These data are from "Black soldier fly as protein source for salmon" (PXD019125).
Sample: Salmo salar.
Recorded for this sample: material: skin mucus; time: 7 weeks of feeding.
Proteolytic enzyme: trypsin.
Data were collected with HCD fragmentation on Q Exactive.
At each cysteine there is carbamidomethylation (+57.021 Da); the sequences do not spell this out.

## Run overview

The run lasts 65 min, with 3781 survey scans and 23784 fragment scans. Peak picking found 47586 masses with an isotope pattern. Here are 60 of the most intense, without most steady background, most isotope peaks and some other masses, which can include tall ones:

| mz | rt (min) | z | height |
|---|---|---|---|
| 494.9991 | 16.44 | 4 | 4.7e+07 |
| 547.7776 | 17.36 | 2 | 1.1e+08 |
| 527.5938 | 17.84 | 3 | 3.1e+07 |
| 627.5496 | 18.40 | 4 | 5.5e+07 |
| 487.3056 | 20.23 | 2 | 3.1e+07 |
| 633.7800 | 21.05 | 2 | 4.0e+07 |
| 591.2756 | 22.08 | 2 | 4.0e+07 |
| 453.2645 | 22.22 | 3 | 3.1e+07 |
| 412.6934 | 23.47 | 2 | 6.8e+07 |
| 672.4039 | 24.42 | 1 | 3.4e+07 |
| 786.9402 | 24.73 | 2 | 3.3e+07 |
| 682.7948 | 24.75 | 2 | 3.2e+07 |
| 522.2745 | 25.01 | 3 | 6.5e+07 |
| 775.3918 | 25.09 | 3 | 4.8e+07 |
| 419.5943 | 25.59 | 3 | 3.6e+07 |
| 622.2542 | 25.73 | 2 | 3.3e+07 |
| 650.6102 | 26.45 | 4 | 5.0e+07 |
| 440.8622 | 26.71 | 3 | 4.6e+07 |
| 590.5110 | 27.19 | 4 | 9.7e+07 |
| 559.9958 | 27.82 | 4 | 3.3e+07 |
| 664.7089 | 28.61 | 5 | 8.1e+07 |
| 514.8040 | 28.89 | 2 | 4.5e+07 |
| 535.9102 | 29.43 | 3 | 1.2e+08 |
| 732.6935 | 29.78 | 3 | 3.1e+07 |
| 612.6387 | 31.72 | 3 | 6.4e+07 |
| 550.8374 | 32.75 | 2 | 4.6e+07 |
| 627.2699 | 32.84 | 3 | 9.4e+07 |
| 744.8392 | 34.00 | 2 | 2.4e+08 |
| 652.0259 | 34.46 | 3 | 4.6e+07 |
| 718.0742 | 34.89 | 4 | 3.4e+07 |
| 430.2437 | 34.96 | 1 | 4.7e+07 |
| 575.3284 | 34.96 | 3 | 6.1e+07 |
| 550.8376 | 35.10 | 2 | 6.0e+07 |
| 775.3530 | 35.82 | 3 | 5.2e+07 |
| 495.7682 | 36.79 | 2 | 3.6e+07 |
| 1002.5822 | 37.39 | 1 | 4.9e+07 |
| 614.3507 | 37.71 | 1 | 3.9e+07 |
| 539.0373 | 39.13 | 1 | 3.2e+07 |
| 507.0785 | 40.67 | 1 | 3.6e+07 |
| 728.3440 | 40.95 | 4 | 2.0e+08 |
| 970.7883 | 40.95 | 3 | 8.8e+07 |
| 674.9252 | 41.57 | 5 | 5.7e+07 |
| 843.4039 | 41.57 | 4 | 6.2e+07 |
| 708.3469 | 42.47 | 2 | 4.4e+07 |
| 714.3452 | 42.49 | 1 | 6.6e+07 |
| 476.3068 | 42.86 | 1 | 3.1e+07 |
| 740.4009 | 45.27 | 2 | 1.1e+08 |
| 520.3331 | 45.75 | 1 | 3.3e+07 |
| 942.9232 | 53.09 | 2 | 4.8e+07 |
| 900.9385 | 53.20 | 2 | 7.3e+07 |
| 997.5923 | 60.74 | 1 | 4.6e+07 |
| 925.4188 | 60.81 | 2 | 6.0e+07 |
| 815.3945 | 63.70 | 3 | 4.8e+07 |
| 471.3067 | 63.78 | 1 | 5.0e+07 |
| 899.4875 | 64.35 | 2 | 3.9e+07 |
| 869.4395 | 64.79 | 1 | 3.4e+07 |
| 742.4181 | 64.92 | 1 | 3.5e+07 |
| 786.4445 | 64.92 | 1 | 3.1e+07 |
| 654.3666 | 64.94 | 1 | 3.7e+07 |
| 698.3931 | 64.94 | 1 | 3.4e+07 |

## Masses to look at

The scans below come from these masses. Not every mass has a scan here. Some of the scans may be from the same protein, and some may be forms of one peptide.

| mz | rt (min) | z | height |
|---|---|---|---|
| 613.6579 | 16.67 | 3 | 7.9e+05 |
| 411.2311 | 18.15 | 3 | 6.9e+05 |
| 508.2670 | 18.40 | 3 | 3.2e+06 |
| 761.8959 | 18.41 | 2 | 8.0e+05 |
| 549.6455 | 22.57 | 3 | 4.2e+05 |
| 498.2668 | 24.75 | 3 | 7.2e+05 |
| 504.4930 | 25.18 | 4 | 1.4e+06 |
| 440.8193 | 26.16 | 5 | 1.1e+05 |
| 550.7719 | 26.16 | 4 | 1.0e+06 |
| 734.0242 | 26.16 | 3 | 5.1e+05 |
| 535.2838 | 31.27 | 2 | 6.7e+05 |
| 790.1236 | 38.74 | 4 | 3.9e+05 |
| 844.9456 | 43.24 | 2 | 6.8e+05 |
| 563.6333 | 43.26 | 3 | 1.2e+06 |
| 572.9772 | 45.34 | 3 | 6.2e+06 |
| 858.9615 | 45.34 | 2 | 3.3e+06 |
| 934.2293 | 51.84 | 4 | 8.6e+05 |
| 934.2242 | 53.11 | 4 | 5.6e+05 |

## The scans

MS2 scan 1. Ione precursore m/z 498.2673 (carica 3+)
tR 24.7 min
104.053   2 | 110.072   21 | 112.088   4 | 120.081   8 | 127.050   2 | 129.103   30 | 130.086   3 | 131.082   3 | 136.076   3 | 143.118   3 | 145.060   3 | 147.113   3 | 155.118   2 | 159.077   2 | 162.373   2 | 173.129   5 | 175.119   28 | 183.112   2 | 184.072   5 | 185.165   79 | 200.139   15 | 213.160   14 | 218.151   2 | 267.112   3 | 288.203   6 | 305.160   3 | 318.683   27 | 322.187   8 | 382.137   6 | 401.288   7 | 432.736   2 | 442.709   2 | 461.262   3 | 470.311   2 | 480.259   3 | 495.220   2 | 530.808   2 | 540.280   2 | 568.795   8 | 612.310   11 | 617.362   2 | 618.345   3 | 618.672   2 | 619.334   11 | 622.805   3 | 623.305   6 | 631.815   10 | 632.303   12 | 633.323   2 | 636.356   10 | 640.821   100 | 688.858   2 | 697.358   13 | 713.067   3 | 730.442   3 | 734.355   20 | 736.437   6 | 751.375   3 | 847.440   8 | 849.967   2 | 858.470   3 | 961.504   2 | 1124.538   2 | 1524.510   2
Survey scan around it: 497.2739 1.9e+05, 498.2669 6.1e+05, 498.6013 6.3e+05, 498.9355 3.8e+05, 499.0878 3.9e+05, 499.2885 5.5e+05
Putative peptide: VIGSGTNLDSARFR
Est. probability: 99%
Next best: none
From: L-lactate dehydrogenase (LDHB, B5X4K4)
Fragment assignments: y1 175.119, y2 322.187, y5 636.356, y5++ 318.683, y6 751.375, y7++ 432.736, y9++ 540.280, y10++ 568.795, y11++ 612.310, y12++ 640.821, y13++ 697.358, b2 213.160, y2-NH3 305.160, y3-NH3 461.262, y5-H2O 618.345, y5-NH3 619.334, y6-NH3 734.355, y7-NH3 847.440, y12-H2O++ 631.815, y12-NH3++ 632.303, y13-NH3++ 688.858, a2 185.165, int GS-H2O 127.050, int GT-CO 131.082, int GS 145.060, int GT 159.077, immonium R-NH3 112.088, immonium F 120.081

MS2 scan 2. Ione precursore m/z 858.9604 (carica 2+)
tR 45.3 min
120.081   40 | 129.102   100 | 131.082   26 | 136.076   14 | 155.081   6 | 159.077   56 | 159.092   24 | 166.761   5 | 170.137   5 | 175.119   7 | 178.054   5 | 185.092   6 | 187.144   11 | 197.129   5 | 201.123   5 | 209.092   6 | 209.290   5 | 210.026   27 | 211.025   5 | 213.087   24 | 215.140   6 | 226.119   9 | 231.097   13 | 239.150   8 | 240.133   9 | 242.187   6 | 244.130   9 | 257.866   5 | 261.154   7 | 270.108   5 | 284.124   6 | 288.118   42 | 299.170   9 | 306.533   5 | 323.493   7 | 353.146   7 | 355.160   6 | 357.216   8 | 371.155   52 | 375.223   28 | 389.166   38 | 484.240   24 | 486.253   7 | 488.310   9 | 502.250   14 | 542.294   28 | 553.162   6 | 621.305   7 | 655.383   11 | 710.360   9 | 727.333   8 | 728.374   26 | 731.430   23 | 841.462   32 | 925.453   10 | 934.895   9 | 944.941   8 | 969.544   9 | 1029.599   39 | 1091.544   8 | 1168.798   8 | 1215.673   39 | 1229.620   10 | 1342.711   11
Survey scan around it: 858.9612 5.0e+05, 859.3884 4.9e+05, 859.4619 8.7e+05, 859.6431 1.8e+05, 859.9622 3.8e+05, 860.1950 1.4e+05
Putative peptide: SAETLWGIQKDLKDI
Est. probability: 99%
Next best: none
From: L-lactate dehydrogenase (LDHB, B5X4K4)
Fragment assignments: y3 375.223, y4 488.310, y6 731.430, y9 1029.599, y10 1215.673, b2 159.077, b3 288.118, b4 389.166, b5 502.250, b11 1229.620, b12 1342.711, y3-H2O 357.216, b3-H2O 270.108, b4-H2O 371.155, b5-H2O 484.240, b7-H2O 727.333, a2 131.082, int TL-CO 187.144, int TL-H2O 197.129, int ET-H2O 213.087, int TL 215.140, int ET 231.097, int LK 242.187, int KD 244.130, int GIQ 299.170, immonium W 159.092

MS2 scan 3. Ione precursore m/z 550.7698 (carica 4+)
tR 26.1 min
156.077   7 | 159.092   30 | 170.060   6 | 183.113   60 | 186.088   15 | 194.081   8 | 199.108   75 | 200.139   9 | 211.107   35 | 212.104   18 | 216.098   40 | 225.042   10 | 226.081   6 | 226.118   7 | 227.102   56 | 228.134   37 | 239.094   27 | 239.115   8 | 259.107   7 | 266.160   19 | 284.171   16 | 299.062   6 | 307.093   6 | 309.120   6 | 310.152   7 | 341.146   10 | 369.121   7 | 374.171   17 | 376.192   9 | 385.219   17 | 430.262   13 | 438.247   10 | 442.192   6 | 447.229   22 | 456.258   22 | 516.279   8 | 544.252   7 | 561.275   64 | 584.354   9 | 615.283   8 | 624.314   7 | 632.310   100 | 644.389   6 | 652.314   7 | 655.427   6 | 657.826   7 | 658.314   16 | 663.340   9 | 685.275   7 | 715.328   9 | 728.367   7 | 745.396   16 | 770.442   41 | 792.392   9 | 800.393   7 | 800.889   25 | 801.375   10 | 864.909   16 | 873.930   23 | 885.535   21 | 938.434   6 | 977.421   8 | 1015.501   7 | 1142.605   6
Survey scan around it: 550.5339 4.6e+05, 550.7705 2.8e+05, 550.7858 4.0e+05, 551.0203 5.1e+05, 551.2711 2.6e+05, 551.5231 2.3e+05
Putative peptide: LNPEFGLDGDKEDWKATHK
Est. probability: 99%
Next best: none
From: L-lactate dehydrogenase (LDHB, B5X4K4)
Fragment assignments: y2 284.171, y3 385.219, y4 456.258, y5 584.354, y6 770.442, y9 1142.605, y11++ 657.826, y12++ 715.328, y14++ 800.393, y15++ 873.930, y16++ 938.434, b2 228.134, b6 658.314, y2-H2O 266.160, y4-H2O 438.247, y15-H2O++ 864.909, b2-NH3 211.107, a2 200.139, int ATH 310.152, int NPE 341.146, int PEF 374.171, immonium W 159.092

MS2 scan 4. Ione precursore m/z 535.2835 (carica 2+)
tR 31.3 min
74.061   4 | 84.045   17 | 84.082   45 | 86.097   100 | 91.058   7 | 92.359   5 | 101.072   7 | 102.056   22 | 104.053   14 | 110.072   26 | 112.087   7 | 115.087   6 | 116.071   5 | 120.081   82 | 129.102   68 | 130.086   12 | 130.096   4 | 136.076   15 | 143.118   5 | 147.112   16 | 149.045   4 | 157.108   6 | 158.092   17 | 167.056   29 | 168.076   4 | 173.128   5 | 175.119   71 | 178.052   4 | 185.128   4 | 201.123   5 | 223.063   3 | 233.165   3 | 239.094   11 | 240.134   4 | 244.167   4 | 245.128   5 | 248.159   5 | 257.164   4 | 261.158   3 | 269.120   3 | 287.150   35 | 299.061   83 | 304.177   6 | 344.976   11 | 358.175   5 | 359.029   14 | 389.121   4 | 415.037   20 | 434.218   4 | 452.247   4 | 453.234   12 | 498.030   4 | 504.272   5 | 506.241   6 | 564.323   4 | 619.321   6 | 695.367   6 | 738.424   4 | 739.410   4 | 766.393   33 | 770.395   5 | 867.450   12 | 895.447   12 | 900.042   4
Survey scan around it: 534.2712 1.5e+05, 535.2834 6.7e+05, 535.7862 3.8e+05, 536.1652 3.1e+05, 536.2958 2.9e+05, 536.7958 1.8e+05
Putative peptide: FRFLMAER
Est. probability: 99%
Next best: none
From: L-lactate dehydrogenase (LDHB, B5X4K4)
Fragment assignments: y1 175.119, y4 506.241, y5 619.321, b2 304.177, b4 564.323, b5 695.367, b6 766.393, b7 895.447, y1-H2O 157.108, y1-NH3 158.092, y3-NH3 358.175, y7-NH3++ 453.234, b2-NH3 287.150, b3-NH3 434.218, a7 867.450, int FL-CO 233.165, int FL 261.158, immonium E-H2O 84.045, immonium L/I 86.097, immonium E 102.056, immonium M 104.053, immonium R-NH3 112.087, immonium F 120.081

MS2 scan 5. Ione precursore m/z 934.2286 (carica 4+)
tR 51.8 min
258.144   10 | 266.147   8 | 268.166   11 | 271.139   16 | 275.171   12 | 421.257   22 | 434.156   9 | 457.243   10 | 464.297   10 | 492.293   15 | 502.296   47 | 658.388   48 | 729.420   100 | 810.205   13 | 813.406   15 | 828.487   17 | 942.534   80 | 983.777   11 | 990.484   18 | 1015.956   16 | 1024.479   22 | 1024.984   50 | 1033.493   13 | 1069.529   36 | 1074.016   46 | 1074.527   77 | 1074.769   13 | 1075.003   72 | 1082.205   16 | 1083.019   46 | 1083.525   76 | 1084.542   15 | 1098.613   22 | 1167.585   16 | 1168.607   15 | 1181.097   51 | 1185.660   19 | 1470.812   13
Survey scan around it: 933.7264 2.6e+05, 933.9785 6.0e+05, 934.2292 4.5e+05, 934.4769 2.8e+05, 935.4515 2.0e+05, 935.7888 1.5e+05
Putative peptide: LGIHASSFNGWVLGEHGDTSVPVWSGVNVAGVNLQK isolated at M+2
Est. probability: 90%
Next best: none
From: L-lactate dehydrogenase (LDHB, B5X4K4)
Fragment assignments: y2 275.171, y4 502.296, y6 658.388, y7 729.420, y8 828.487, y9 942.534, y11 1098.613, y12 1185.660, y14 1470.812, b4 421.257, b5 492.293, b20++ 1033.493, b21++ 1083.019, b23++ 1181.097, y2-NH3 258.144, b20-H2O++ 1024.479, b20-NH3++ 1024.984, b21-H2O++ 1074.016, b21-NH3++ 1074.527, a5 464.297, int GVN 271.139, b21++ 13C 1083.525

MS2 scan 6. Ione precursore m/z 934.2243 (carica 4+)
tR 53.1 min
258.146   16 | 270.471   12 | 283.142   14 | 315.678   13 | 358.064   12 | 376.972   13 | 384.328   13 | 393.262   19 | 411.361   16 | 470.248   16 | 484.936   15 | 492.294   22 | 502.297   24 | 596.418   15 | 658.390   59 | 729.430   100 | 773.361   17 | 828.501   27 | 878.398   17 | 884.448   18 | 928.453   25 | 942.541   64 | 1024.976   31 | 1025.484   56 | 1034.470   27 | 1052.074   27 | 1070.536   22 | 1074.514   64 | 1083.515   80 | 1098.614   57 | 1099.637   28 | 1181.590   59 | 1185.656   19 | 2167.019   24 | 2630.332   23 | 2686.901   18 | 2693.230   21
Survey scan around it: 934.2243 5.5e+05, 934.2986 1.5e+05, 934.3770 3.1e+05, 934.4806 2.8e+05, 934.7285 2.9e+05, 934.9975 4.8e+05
Putative peptide: LGIHASSFN[Deamidated]GWVLGEHGDTSVPVWSGVNVAGVNLQK isolated at M+1
Est. probability: 90%
Next best: none
From: L-lactate dehydrogenase (LDHB, B5X4K4)
Fragment assignments: y4 502.297, y6 658.390, y7 729.430, y8 828.501, y9 942.541, y11 1098.614, y12 1185.656, b5 492.294, b9 928.453, b21++ 1083.515, b23++ 1181.590, y2-NH3 258.146, b20-H2O++ 1024.976, b20-NH3++ 1025.484, b21-H2O++ 1074.514

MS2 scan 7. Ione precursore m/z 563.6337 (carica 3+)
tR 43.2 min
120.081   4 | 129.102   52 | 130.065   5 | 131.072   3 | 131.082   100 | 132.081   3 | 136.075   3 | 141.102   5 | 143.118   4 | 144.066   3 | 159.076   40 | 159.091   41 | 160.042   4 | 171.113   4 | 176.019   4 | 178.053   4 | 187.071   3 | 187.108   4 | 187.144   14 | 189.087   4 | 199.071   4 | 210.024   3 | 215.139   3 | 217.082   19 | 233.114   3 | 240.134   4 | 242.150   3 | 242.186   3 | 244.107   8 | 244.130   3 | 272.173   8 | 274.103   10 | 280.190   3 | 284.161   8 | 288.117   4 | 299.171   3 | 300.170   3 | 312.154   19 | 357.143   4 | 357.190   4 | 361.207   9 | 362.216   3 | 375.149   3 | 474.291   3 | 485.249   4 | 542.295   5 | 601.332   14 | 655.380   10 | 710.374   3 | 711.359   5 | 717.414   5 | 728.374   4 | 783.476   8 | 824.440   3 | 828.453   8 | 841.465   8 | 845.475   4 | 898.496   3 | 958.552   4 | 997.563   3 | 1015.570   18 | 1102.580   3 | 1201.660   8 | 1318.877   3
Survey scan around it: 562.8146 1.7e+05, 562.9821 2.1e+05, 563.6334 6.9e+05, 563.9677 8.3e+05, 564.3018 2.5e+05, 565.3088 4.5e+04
Putative peptide: SADTLWGIQKDLKDV
Est. probability: 99%
Next best: none
From: a variant or close relative of L-lactate dehydrogenase (LDHB, B5X4K4)
Fragment assignments: y2 233.114, y3 361.207, y4 474.291, y6 717.414, y7 845.475, y8 958.552, y9 1015.570, y10 1201.660, y10++ 601.332, b2 159.076, b3 274.103, b4 375.149, y7-NH3 828.453, y9-H2O 997.563, b4-H2O 357.143, a2 131.082, int GI-CO 143.118, int GI 171.113, int AD 187.071, int TL-CO 187.144, int DT-CO 189.087, int DT-H2O 199.071, int TL 215.139, int DT 217.082, int IQ 242.150, int LK 242.186, int WG 244.107, int KD 244.130, int LW-CO 272.173, int ADT 288.117, int GIQ 299.171, int LW 300.170, int LWG 357.190, int WGIQ 485.249, immonium W 159.091

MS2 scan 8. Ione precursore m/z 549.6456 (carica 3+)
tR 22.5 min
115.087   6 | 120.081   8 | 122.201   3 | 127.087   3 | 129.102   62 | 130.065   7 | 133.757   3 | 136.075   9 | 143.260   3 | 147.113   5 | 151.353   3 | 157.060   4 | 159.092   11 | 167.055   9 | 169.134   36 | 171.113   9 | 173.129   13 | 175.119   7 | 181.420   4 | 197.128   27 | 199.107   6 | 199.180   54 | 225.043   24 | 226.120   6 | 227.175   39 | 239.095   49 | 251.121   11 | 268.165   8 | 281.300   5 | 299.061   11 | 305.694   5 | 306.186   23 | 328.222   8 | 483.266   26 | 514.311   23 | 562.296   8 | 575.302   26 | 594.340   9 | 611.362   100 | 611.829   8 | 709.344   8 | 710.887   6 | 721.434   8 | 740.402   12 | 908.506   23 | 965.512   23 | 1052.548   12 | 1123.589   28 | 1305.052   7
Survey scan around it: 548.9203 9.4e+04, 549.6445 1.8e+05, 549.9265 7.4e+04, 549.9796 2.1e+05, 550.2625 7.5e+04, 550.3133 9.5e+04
Putative peptide: LLTPVASGPAEPPRNK
Est. probability: 99%
Next best: none
From: L-lactate dehydrogenase (LDHB, B5X4K4)
Fragment assignments: y1 147.113, y4 514.311, y5 611.362, y5++ 306.186, y6 740.402, y8 908.506, y9 965.512, y9++ 483.266, y10 1052.548, y11 1123.589, y11++ 562.296, y12++ 611.829, y14++ 710.887, b2 227.175, b3 328.222, y1-H2O 129.102, y5-NH3 594.340, b8-H2O 721.434, a2 199.180, int PV-CO 169.134, int VA 171.113, int PV 197.128, int TP 199.107, int GPA 226.120, int PVA 268.165

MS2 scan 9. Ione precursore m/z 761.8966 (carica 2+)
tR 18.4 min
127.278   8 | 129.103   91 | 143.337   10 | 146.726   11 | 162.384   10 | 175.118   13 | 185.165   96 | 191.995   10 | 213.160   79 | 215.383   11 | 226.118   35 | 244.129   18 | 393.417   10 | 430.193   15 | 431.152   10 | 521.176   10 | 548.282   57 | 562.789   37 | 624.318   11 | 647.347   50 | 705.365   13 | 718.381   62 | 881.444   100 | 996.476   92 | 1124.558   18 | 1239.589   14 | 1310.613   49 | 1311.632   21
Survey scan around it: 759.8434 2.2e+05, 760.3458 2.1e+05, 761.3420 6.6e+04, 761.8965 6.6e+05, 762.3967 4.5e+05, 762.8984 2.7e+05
Putative peptide: IVADKDYAVTANSR
Est. probability: 99%
Next best: none
From: L-lactate dehydrogenase (LDHB, B5X4K4)
Fragment assignments: y1 175.118, y5 548.282, y6 647.347, y7 718.381, y8 881.444, y9 996.476, y10 1124.558, y10++ 562.789, y11 1239.589, y12 1310.613, y13++ 705.365, b2 213.160, a2 185.165, int DK 244.129, int ADKD 430.193

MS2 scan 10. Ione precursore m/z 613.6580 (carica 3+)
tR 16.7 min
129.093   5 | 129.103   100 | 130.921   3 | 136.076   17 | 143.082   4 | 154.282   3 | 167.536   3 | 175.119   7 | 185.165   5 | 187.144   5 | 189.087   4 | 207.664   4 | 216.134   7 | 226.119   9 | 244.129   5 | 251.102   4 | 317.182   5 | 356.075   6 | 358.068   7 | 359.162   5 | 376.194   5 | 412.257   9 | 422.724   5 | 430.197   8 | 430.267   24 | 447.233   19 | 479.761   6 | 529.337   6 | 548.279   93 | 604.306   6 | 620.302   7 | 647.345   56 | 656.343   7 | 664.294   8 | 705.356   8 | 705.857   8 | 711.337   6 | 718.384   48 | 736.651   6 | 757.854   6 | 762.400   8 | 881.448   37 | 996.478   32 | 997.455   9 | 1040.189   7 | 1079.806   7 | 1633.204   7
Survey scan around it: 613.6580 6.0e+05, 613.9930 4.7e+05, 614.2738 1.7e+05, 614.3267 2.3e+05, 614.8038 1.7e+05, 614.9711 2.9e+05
Against scan 9, this peptide measures about 316.17 Da heavier. Shared peaks include that scan's y1, y5, y6, y7, y8, y9 and y13++. Moved by the same mass: scan 9's b2 to 529.337 (b5 here).
Putative peptide: TSKIVADKDYAVTANSR
Est. probability: 99%
Next best: none
From: L-lactate dehydrogenase (LDHB, B5X4K4)
Fragment assignments: y1 175.119, y3 376.194, y4 447.233, y5 548.279, y6 647.345, y7 718.384, y8 881.448, y9 996.478, y11++ 620.302, y13++ 705.356, b2 189.087, b3 317.182, b4 430.267, b5 529.337, b9++ 479.761, b4-H2O 412.257, int SK 216.134, int DK 244.129, immonium Y 136.076, y13++ 13C 705.857

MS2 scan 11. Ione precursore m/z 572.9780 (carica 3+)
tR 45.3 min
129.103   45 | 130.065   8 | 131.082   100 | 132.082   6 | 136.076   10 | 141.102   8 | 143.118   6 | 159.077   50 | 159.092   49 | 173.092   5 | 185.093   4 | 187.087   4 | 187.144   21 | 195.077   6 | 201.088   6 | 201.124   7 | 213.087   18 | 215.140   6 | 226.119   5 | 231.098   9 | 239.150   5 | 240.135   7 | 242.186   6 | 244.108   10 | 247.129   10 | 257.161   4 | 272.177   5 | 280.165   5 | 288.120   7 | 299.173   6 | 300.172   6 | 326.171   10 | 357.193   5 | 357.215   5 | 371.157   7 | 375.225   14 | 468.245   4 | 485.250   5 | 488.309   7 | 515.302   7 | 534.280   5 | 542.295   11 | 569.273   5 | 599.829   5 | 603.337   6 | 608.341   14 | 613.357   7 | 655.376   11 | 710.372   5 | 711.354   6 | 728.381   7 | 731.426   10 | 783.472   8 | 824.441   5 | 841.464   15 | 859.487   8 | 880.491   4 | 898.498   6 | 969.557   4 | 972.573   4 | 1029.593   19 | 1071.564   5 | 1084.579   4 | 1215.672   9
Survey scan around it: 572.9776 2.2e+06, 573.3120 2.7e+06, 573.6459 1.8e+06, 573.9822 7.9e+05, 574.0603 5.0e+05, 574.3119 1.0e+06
The same neutral mass as scan 2, at another charge and at about the same time. Recurring here: scan 2's b2, b3, y3, y4, y6, y9 and y10.
Putative peptide: SAETLWGIQKDLKDI
Est. probability: 99%
Next best: none
From: L-lactate dehydrogenase (LDHB, B5X4K4)
Fragment assignments: y2 247.129, y3 375.225, y4 488.309, y5 603.337, y6 731.426, y7 859.487, y8 972.573, y9 1029.593, y9++ 515.302, y10 1215.672, y10++ 608.341, b2 159.077, b3 288.120, y3-H2O 357.215, y10-NH3++ 599.829, b4-H2O 371.157, a2 131.082, int AE-CO 173.092, int TL-CO 187.144, int AE 201.088, int ET-H2O 213.087, int TL 215.140, int ET 231.098, int LK 242.186, int WG 244.108, int QK 257.161, int LW-CO 272.177, int GIQ 299.173, int LW 300.172, int LWG 357.193, int WGIQ 485.250, immonium W 159.092

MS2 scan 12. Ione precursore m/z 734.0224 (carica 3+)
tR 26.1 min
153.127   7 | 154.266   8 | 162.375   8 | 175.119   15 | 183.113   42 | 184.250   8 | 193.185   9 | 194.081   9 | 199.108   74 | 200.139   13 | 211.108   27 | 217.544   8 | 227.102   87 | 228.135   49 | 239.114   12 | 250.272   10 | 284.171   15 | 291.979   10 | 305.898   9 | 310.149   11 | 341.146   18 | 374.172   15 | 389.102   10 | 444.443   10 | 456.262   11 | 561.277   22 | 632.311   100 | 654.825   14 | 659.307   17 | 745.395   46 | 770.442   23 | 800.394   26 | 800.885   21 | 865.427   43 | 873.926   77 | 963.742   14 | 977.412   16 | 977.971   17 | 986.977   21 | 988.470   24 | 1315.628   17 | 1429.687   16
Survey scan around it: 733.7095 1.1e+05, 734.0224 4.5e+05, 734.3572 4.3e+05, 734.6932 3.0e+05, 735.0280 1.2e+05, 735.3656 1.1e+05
The same neutral mass as scan 3, at another charge and at about the same time. Recurring here: that scan's b2, y2, y4, y6, y14++ and y15++.
Putative peptide: LNPEFGLDGDKEDWKATHK
Est. probability: 90%
Next best: none
From: L-lactate dehydrogenase (LDHB, B5X4K4)
Fragment assignments: y2 284.171, y4 456.262, y6 770.442, y12 1429.687, y14++ 800.394, y15++ 873.926, y17++ 986.977, b2 228.135, b12 1315.628, y15-NH3++ 865.427, y17-H2O++ 977.971, b2-NH3 211.108, a2 200.139, int NPE 341.146, int PEF 374.172, int PEFGLD 659.307

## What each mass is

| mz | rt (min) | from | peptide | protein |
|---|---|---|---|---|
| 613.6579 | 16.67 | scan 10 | TSKIVADKDYAVTANSR | LDHB |
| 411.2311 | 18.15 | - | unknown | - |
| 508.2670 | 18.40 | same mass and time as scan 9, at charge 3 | IVADKDYAVTANSR | LDHB |
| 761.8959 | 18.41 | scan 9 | IVADKDYAVTANSR | LDHB |
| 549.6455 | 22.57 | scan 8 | LLTPVASGPAEPPRNK | LDHB |
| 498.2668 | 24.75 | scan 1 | VIGSGTNLDSARFR | LDHB |
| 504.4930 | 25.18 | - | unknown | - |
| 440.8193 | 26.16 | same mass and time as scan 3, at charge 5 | LNPEFGLDGDKEDWKATHK | LDHB |
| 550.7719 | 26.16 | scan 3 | LNPEFGLDGDKEDWKATHK | LDHB |
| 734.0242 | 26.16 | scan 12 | LNPEFGLDGDKEDWKATHK | LDHB |
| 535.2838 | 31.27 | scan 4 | FRFLMAER | LDHB |
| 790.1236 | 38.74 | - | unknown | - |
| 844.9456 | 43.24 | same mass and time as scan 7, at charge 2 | SADTLWGIQKDLKDV | a variant or close relative of LDHB |
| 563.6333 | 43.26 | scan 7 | SADTLWGIQKDLKDV | a variant or close relative of LDHB |
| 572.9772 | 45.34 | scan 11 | SAETLWGIQKDLKDI | LDHB |
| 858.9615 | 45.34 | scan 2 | SAETLWGIQKDLKDI | LDHB |
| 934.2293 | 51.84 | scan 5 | LGIHASSFNGWVLGEHGDTSVPVWSGVNVAGVNLQK isolated at M+2 | LDHB |
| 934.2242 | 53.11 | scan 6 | LGIHASSFN[Deamidated]GWVLGEHGDTSVPVWSGVNVAGVNLQK isolated at M+1 | LDHB |

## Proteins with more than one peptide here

- Scans 1, 2, 3, 4, 5, 6, 7, 8, 9, 10, 11 and 12: 9 peptides of L-lactate dehydrogenase (LDHB, B5X4K4) or of its close relatives.